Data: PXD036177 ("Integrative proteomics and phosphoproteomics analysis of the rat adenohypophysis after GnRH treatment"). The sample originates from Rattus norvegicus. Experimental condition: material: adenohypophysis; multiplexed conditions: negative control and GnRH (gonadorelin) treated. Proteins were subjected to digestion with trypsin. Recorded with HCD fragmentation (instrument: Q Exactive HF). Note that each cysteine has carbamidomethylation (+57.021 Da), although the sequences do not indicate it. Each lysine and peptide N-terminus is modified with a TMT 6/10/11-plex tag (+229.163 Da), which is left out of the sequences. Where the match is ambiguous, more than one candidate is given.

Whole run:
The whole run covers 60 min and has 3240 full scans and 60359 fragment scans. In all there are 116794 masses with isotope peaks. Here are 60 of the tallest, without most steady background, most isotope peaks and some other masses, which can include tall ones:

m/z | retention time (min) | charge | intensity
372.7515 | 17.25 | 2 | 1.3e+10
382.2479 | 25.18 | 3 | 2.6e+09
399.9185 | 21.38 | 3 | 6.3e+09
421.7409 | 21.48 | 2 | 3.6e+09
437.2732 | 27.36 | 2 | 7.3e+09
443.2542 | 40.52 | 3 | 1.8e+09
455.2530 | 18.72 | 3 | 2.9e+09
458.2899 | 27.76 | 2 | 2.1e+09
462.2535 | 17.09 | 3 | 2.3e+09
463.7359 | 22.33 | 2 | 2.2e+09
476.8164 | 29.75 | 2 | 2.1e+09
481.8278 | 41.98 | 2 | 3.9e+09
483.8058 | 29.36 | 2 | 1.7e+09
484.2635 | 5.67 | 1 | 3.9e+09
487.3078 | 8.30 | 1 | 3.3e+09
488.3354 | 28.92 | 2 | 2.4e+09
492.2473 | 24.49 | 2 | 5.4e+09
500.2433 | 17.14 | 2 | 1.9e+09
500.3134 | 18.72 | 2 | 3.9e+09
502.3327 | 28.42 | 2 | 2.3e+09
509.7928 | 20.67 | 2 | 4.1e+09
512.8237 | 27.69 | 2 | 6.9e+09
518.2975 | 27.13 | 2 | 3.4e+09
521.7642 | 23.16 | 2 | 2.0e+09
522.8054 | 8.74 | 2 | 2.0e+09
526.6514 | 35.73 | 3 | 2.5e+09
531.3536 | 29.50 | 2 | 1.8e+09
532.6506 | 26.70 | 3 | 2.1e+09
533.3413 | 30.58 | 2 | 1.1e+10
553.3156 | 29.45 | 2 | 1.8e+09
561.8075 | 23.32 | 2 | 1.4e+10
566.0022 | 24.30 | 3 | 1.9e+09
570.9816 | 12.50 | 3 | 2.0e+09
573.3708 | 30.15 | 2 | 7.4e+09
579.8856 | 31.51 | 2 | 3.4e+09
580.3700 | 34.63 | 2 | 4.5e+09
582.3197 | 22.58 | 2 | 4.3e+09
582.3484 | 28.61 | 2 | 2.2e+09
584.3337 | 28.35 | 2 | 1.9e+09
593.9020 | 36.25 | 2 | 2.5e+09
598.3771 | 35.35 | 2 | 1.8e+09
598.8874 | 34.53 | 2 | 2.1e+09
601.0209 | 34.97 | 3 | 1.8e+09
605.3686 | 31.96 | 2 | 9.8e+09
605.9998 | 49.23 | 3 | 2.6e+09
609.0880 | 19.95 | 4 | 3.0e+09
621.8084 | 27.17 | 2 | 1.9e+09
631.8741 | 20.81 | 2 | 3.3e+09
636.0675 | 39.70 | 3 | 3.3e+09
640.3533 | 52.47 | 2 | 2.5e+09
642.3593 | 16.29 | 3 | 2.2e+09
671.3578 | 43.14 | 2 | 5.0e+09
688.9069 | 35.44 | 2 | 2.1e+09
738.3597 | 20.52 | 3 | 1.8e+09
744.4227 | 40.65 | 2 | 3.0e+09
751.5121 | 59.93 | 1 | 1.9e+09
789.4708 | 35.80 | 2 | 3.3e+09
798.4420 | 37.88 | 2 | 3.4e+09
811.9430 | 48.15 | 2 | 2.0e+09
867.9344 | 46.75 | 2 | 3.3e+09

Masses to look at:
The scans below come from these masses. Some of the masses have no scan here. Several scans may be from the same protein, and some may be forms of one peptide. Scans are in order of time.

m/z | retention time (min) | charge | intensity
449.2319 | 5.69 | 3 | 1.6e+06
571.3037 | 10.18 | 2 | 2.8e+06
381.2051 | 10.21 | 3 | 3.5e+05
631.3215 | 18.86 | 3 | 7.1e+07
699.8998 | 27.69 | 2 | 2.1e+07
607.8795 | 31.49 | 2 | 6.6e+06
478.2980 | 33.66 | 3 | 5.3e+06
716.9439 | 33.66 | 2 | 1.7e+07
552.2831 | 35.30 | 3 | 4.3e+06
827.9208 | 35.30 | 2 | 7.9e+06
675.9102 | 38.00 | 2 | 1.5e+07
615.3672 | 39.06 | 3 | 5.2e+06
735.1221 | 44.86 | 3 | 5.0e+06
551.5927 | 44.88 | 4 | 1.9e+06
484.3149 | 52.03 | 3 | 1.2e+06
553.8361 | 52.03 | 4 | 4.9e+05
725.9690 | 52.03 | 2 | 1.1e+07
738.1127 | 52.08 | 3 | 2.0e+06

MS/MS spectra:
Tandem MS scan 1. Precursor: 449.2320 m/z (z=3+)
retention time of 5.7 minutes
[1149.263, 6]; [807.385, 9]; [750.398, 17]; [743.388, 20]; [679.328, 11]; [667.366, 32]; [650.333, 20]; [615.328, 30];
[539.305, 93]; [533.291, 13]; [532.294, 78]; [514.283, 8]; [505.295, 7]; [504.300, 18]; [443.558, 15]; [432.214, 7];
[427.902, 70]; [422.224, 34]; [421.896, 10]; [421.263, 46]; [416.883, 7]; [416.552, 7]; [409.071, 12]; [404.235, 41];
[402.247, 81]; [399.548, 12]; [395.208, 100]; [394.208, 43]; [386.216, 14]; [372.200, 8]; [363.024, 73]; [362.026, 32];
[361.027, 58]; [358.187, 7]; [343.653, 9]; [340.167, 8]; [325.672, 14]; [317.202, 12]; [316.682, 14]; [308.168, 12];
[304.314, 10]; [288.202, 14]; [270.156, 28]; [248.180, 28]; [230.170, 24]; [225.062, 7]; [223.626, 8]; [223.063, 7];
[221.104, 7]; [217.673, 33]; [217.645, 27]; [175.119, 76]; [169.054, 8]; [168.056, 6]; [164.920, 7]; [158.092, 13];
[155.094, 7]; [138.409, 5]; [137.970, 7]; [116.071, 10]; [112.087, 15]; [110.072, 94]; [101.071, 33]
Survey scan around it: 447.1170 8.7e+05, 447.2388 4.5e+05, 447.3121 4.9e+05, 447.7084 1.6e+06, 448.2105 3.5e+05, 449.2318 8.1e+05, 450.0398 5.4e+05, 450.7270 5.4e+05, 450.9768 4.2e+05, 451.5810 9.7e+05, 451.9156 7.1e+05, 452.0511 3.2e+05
Annotation: Q immonium at 101.07, H immonium at 110.07, R-NH3 immonium at 112.09, y1-NH3 at 158.09, y1 at 175.12, tag ion at 230.17, y4 2+ at 270.16, y2 at 288.20, b1 at 317.20, y5-NH3 2+ at 325.67, y3 at 402.25, b2 at 404.24, prec-CH4SO 3+ at 427.90, prec-NH3 3+ at 443.56, a3 at 504.30, b3-H2O at 514.28, b3 at 532.29, y4 at 539.31, b4-CH4SO at 615.33, y5-NH3 at 650.33, y5 at 667.37, b4 at 679.33, b5-CH4SO at 743.39, y6-CH4SO at 750.40, b5 at 807.39
Candidate: SSQM[+15.9949]QHNLR, probability 99%

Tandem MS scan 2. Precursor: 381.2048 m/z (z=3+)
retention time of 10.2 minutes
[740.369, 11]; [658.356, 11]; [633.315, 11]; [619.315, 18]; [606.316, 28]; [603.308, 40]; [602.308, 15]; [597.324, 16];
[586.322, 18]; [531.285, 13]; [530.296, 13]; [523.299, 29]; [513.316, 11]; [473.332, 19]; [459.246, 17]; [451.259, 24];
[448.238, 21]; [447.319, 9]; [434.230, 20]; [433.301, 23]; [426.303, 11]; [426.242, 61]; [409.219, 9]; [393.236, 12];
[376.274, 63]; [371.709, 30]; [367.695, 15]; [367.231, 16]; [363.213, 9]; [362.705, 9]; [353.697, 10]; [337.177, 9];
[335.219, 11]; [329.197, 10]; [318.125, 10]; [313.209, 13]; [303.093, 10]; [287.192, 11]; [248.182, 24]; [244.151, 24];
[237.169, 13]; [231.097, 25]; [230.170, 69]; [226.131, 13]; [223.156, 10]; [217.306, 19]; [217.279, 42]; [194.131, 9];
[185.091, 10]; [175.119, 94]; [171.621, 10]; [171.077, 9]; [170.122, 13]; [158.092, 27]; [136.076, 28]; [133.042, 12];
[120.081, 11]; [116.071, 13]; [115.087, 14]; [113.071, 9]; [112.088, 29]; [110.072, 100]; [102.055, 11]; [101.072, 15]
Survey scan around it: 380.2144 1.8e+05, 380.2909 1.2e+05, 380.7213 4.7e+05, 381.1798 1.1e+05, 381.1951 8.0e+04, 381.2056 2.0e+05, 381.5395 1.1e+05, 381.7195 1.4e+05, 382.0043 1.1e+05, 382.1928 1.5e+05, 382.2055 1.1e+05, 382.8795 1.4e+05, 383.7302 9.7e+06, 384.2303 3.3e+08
Annotation: Q immonium at 101.07, R-NH3 immonium at 112.09, y1-NH3 at 158.09, y1 at 175.12, tag ion at 230.17, b1 at 287.19, y3 at 329.20, y4-NH3 at 409.22, y4 at 426.24, b2 at 434.23, y5 at 523.30, b4 at 619.32
Candidate: GM[+15.9949]QGPPGPR, probability 99%

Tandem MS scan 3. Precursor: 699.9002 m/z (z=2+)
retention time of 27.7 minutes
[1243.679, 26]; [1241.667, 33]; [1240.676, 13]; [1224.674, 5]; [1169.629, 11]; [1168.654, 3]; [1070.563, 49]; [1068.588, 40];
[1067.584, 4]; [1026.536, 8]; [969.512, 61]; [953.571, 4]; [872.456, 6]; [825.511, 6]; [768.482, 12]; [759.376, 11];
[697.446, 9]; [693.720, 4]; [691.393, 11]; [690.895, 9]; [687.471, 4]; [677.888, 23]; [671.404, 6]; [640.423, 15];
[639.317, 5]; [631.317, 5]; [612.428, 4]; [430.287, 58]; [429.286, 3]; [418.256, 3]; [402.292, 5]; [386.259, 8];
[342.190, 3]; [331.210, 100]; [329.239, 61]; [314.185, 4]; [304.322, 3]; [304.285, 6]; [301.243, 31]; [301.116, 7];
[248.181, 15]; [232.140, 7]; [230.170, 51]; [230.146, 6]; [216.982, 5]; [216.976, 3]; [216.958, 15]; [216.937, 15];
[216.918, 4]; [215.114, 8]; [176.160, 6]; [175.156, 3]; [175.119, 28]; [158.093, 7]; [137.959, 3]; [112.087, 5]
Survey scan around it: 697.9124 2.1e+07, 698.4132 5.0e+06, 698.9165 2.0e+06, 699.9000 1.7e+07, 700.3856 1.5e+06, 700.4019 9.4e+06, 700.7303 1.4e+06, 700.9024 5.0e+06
Annotation: R-NH3 immonium at 112.09, y1-NH3 at 158.09, y1 at 175.12, y2-NH3 at 215.11, tag ion at 230.17, y2 at 232.14, int GQD at 301.12, a1 at 301.24, y3-NH3 at 314.19, b1 at 329.24, y3 at 331.21, a2 at 402.29, b2 at 430.29, a4 at 612.43, y6 at 631.32, b4 at 640.42, prec-H2O 2+ at 690.90, prec-NH3 2+ at 691.39, b5 at 697.45, y8 at 759.38, b6 at 768.48, b7 at 825.51, y9 at 872.46, b8 at 953.57, y10 at 969.51, b9 at 1068.59, y11 at 1070.56, b11 at 1224.67
Candidate: VTPLGAGQDVGR, probability 99%

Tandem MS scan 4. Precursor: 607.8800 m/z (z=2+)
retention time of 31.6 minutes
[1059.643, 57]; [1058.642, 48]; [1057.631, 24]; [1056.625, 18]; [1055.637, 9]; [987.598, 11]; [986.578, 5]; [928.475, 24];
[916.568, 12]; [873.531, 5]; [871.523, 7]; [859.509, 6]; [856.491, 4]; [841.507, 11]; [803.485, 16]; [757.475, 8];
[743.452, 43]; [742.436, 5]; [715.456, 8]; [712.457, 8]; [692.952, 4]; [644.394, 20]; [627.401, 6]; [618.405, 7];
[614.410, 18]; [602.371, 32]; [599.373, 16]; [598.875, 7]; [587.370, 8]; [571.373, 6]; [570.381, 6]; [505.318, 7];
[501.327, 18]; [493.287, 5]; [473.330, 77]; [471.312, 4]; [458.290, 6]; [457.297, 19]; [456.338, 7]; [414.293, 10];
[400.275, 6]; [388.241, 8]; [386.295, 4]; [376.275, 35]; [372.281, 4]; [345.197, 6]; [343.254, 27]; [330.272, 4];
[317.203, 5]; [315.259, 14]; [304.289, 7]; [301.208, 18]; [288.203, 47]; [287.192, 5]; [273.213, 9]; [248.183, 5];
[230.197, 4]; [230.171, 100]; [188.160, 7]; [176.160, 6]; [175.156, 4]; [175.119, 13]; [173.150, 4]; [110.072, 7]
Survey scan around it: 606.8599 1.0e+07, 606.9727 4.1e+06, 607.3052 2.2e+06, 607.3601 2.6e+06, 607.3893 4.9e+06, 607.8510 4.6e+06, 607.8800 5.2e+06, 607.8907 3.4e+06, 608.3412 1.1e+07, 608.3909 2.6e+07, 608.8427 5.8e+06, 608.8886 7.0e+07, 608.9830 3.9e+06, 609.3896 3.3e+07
Annotation: tag ion at 230.17, a1 at 317.20, b1 at 345.20, y1 at 376.28, y2 at 473.33, b3 at 571.37, y3 at 587.37, prec-H2O 2+ at 598.88, prec-NH3 2+ at 599.37, y4 at 644.39, b5 at 742.44, y5 at 757.48
Candidate: DILGNPK, probability 50%; else DLLGNPK, probability 50%
Leucine and isoleucine cannot be told apart here.

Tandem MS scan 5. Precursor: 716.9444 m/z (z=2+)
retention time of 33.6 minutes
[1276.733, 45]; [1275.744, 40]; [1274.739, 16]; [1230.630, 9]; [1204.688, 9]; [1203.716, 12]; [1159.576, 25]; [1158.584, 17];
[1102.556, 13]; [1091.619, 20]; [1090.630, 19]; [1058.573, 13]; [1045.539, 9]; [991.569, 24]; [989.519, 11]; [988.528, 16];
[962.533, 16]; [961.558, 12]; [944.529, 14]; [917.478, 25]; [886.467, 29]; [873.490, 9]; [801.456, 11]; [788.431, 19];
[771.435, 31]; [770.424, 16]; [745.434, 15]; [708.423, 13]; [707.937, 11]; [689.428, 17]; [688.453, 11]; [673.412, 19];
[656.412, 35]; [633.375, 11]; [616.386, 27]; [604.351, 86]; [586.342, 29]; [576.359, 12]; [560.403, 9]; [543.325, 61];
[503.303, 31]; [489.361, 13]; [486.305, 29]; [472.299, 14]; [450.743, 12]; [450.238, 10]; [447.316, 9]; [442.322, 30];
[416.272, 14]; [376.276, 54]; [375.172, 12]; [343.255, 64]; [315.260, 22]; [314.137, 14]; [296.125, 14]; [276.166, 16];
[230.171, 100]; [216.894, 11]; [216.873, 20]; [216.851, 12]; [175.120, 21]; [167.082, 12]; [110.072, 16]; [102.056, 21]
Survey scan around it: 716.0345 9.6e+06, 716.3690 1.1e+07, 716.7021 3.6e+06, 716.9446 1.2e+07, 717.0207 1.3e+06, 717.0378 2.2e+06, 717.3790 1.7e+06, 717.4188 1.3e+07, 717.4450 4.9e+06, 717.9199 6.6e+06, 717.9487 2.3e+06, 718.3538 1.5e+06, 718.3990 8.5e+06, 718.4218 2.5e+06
Annotation: E immonium at 102.06, tag ion at 230.17, a1 at 315.26, b1 at 343.26, y1 at 376.28, b2 at 442.32, y2 at 489.36, y3 at 560.40, b4 at 616.39, y4 at 688.45, prec-H2O 2+ at 707.94, prec-NH3 2+ at 708.42, b5 at 745.43, b6 at 873.49, b7 at 944.53, y7 at 991.57, y8 at 1090.63
Candidate: LVSSEQALK, probability 99%
Probably co-isolated: SVSTPSEAGSQDDLGPLTR (3+, m/z 716.03): y1 at 175.12, y2 at 276.17, b2 at 416.27, y4 at 486.31, b3 at 503.30, y5 at 543.33, b4 at 604.35, y6 at 656.41, y7 at 771.44, y8 at 886.47, b7 at 917.48, b9 at 1045.54, y11 at 1158.58

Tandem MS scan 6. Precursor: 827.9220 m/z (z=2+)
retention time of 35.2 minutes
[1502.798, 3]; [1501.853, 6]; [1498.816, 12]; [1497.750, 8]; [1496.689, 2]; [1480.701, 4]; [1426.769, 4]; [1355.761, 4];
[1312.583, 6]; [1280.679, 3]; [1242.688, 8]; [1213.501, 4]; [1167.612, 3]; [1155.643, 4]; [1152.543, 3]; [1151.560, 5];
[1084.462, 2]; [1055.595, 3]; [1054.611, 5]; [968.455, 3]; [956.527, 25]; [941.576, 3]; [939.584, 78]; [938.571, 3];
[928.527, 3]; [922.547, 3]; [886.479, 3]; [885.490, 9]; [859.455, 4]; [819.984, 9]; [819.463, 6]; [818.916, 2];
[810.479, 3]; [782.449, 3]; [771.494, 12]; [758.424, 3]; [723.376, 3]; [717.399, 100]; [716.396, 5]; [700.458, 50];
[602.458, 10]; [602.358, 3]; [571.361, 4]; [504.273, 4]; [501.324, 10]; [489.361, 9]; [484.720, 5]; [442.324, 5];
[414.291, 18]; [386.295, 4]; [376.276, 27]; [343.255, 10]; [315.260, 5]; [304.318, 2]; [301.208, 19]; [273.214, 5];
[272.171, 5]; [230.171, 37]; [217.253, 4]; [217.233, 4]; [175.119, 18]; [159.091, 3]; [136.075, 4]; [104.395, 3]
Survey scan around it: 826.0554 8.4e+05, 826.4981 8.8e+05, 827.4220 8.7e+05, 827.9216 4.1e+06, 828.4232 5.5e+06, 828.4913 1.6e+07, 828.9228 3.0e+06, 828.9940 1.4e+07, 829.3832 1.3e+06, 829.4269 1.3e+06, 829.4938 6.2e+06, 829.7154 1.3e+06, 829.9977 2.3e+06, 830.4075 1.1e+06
Annotation: Y immonium at 136.08, y1 at 175.12, tag ion at 230.17, a1 at 315.26, b1 at 343.26, b2 at 442.32, y4 at 504.27, b3 at 571.36, prec-H2O 2+ at 818.92, b5 at 859.46, y8 at 1084.46, b7 at 1151.56, y9 at 1213.50, y10 at 1312.58, b10 at 1480.70
Candidate: LVECQYELTDR, probability 90%
Probably co-isolated: ALSTDPAAPNLK (2+, m/z 828.49): y1 at 376.28, b2 at 414.29, y2 at 489.36, b3 at 501.32, y4 at 700.46, b5 at 717.40, y5 at 771.49, b7 at 885.49, y7 at 939.58, b8 at 956.53, y8 at 1054.61, y10 at 1242.69

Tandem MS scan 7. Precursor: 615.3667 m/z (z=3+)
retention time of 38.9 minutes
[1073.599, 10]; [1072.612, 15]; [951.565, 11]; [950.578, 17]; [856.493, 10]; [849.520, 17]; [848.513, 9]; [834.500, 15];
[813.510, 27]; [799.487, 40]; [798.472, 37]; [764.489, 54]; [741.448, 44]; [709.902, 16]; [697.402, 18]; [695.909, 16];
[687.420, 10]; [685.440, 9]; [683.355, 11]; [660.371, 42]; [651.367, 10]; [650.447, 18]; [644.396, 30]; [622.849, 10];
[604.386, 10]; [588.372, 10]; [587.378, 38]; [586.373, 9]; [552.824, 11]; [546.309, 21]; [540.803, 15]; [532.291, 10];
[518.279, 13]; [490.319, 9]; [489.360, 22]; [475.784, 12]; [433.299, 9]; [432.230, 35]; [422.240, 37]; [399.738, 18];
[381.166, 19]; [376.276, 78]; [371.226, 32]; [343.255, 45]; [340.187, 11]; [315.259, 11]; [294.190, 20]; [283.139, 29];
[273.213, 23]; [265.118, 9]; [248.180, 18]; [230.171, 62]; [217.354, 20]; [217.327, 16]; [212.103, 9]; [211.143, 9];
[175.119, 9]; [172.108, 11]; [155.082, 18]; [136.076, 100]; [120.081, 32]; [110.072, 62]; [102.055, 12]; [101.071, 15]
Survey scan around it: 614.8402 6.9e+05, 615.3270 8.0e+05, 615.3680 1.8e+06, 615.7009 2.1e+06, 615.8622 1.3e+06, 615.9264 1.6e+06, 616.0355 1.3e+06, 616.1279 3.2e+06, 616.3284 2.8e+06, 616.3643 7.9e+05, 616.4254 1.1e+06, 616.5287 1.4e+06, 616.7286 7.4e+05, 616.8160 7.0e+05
Annotation: Q immonium at 101.07, int GPG at 212.10, tag ion at 230.17, int PGQ at 283.14, y3 2+ at 294.19, a1 at 315.26, b1 at 343.26, y5 2+ at 371.23, y1 at 376.28, y6 2+ at 399.74, int PPLN at 422.24, y2 at 490.32, y9-NH3 2+ at 532.29, y9 2+ at 540.80, y3 at 587.38, y4 at 644.40, b4 at 650.45, y5 at 741.45, b5 at 764.49, y6 at 798.47
Candidate: IPPLNPGQGPGPNK, probability 99%

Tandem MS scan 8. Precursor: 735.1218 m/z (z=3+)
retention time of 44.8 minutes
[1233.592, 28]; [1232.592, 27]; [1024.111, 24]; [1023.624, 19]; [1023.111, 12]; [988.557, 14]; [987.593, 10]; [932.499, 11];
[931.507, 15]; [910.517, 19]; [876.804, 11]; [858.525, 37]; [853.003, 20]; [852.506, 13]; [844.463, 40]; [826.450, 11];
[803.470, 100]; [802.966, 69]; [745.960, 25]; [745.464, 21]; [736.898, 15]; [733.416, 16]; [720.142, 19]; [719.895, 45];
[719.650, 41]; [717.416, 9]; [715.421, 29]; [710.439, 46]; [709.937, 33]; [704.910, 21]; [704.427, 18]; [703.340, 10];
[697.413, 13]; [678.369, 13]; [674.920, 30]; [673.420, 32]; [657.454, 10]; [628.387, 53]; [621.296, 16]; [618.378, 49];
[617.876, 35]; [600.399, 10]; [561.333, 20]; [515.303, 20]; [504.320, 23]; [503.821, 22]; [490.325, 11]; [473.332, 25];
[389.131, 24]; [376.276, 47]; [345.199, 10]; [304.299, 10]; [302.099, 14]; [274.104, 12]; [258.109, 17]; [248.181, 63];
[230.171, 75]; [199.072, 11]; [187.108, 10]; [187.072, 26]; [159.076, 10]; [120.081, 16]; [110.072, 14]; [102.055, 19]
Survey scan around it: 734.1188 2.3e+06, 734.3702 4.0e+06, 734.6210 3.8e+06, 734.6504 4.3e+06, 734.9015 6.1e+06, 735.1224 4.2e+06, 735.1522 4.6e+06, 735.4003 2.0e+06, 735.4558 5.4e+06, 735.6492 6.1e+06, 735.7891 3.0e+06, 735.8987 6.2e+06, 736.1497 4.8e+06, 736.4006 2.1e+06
Annotation: F immonium at 120.08, tag ion at 230.17, y1 at 376.28, b2 at 490.33, b3 at 618.38, b8 2+ at 673.42, b4 at 733.42, y6 at 858.53, b7 at 988.56
Candidate: FLQDALAKPQGTVK, probability 90%

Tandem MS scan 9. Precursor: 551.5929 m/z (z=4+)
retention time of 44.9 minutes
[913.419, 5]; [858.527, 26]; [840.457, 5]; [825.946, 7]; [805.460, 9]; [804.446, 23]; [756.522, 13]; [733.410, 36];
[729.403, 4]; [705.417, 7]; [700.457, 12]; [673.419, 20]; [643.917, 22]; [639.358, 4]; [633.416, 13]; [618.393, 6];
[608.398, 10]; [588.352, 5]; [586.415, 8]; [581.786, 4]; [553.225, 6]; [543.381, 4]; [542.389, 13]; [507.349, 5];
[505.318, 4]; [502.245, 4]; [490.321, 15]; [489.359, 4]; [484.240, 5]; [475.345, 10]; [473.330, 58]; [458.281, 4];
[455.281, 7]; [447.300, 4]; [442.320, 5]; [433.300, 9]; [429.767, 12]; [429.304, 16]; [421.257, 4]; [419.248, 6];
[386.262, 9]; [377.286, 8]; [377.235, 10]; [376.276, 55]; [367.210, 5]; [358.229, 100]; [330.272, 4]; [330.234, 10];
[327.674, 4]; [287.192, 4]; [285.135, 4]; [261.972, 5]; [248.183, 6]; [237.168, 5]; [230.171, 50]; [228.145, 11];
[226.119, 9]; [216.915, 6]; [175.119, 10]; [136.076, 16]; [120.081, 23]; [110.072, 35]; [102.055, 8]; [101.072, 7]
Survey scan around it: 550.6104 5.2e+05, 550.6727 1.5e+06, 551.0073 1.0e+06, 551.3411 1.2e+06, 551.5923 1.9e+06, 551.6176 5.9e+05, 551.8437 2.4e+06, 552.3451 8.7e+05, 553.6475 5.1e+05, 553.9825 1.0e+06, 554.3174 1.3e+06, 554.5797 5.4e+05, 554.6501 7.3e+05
Same neutral mass as scan 8, in a different charge state and at about the same time. Recurring here: that scan's b2, b4, b8 2+, y1 and y6.
Annotation: Q immonium at 101.07, F immonium at 120.08, tag ion at 230.17, y1 at 376.28, y6-NH3 2+ at 421.26, y6 2+ at 429.77, y2 at 475.35, b2 at 490.32, int LAK at 542.39, y7 2+ at 608.40, y4 at 633.42, y8 2+ at 643.92, b8 2+ at 673.42, y9 2+ at 700.46, a4 at 705.42, b4 at 733.41, b5 at 804.45, y6 at 858.53
Candidate: FLQDALAKPQGTVK, probability 99%

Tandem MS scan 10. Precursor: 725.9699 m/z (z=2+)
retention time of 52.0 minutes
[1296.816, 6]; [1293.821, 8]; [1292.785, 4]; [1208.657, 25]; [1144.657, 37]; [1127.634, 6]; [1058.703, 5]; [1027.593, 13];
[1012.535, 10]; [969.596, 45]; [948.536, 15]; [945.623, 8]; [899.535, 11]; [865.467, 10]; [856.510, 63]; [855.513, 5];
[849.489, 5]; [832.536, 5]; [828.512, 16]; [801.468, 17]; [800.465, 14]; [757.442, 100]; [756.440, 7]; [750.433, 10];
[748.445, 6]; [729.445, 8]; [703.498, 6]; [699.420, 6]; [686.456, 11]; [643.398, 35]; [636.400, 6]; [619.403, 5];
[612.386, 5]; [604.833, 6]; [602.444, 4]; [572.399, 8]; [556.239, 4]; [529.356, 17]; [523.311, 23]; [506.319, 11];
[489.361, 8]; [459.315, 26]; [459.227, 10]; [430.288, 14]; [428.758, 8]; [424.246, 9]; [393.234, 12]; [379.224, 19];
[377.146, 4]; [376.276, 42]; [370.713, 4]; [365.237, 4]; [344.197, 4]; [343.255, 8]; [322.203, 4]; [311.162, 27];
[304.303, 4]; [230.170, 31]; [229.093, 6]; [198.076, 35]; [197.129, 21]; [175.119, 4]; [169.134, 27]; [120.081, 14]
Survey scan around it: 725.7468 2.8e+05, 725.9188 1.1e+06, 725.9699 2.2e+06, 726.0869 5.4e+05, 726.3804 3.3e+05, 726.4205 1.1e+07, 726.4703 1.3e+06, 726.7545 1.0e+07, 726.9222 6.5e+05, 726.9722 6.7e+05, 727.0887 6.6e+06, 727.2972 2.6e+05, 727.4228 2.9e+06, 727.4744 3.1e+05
Annotation: tag ion at 230.17, a1 at 365.24, y1 at 376.28, b1 at 393.23, y2 at 489.36, b2 at 506.32, y3 at 602.44, b3 at 619.40, y4 at 703.50, b4 at 748.45, y5 at 832.54, b5 at 849.49, y6 at 945.62, y7 at 1058.70
Candidate: YILETLLK, probability 90%

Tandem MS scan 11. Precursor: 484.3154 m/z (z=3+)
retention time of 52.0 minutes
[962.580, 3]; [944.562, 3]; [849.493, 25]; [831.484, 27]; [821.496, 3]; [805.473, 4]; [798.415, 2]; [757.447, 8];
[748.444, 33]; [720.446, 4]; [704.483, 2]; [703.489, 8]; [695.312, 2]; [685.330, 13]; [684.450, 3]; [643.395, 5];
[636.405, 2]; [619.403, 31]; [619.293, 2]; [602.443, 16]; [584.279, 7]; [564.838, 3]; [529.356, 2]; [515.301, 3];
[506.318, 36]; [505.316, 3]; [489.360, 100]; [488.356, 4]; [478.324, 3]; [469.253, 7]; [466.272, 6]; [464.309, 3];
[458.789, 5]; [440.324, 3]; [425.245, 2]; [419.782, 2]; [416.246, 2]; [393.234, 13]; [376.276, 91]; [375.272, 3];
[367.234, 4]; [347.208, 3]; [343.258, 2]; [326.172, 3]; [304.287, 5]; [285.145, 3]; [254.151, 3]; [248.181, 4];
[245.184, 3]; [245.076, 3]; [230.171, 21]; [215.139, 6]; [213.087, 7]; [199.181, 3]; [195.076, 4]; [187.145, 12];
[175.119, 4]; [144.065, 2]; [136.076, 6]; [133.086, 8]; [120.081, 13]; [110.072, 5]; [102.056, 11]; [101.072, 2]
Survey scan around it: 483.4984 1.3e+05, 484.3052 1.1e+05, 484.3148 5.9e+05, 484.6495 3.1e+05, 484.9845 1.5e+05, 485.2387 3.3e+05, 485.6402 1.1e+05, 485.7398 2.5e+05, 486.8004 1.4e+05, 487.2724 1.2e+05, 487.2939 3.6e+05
The same neutral mass as scan 10, in a different charge state and at about the same time. The peaks in common include scan 10's b2, b3, b4, b5, y1, y2, y3 and y4.
Annotation: E immonium at 102.06, Y immonium at 136.08, int TL-CO at 187.15, int TL at 215.14, tag ion at 230.17, y2 2+ at 245.18, y1 at 376.28, b1 at 393.23, y6-H2O 2+ at 464.31, a2 at 478.32, y2 at 489.36, b2 at 506.32, y3 at 602.44, b3 at 619.40, y4 at 703.49, a4 at 720.45, b4 at 748.44, a5 at 821.50, b5-H2O at 831.48, b5 at 849.49, b6-H2O at 944.56, b6 at 962.58
Candidate: YILETLLK, probability 99%

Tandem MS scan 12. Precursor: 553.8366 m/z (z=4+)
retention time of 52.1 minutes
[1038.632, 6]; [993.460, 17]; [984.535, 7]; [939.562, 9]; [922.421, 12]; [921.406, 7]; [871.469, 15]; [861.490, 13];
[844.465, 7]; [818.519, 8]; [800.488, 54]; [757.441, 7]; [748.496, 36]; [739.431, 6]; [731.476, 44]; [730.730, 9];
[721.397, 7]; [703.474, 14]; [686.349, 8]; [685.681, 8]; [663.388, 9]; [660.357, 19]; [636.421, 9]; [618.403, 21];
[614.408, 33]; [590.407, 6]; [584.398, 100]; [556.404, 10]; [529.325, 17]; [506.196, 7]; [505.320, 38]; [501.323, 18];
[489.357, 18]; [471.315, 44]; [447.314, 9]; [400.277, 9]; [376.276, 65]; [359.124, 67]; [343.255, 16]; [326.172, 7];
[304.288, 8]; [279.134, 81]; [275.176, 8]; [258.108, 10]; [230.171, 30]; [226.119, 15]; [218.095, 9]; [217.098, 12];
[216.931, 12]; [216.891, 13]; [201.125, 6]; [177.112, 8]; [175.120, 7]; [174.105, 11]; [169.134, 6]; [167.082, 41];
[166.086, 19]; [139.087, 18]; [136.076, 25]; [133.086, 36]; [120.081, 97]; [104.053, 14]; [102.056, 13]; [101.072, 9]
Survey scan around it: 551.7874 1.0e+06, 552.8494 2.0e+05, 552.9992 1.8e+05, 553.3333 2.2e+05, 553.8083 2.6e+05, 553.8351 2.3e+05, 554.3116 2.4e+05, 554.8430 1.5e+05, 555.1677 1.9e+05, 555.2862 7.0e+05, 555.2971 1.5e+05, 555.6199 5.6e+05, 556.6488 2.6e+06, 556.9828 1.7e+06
Annotation: Q immonium at 101.07, E immonium at 102.06, tag ion at 230.17, b1 at 343.26, y1 at 376.28, b3 at 501.32, y2 at 505.32, b4 at 614.41, y3 at 618.40, y5 at 818.52, b8 at 1038.63
Candidate: IASLPVEVQEVSLLEK, probability 99%

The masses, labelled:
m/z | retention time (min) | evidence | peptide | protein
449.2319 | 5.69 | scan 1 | SSQM[+15.9949]QHNLR | Dars2
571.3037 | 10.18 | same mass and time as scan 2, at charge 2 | GM[+15.9949]QGPPGPR | Wdr33
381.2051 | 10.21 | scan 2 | GM[+15.9949]QGPPGPR | Wdr33
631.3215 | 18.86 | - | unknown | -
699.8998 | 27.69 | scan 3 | VTPLGAGQDVGR | Ints11
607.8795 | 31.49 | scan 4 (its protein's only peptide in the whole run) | DILGNPK (I or L uncertain) | Ces1d (rests on one peptide)
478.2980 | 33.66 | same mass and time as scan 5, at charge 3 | LVSSEQALK | Ints11
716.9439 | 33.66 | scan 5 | LVSSEQALK | Ints11
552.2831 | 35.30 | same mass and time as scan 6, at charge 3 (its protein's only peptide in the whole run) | LVECQYELTDR | Git1 (rests on one peptide)
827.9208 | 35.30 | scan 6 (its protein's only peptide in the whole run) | LVECQYELTDR | Git1 (rests on one peptide)
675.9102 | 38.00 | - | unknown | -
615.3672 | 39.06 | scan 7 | IPPLNPGQGPGPNK | Wdr33
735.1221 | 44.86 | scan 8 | FLQDALAKPQGTVK | Dars2
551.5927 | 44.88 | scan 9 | FLQDALAKPQGTVK | Dars2
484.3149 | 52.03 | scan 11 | YILETLLK | Dars2
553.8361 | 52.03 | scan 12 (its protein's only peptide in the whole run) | IASLPVEVQEVSLLEK | Regulation of nuclear pre-mRNA domain-containing protein 1A (A6J2K6) (rests on one peptide)
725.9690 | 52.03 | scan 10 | YILETLLK | Dars2
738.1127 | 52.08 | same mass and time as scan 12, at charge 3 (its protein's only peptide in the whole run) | IASLPVEVQEVSLLEK | Regulation of nuclear pre-mRNA domain-containing protein 1A (A6J2K6) (rests on one peptide)

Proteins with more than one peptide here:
- Scans 1, 8, 9, 10 and 11: 3 peptides of Aspartate--tRNA ligase, mitochondrial (Dars2, Q3KRD0). These scans cover residues 179-187, 354-367 and 550-557 of its 652 residues.
- Scans 2 and 7: 2 peptides of WD repeat domain 33 (Wdr33, A0ABK0M9S0). These scans cover residues 738-746 and 937-950 of its 1331 residues.
- Scans 3 and 5: 2 peptides of Integrator complex subunit 11 (Ints11, Q3MHC2). These scans cover residues 6-17 and 492-500 of its 600 residues.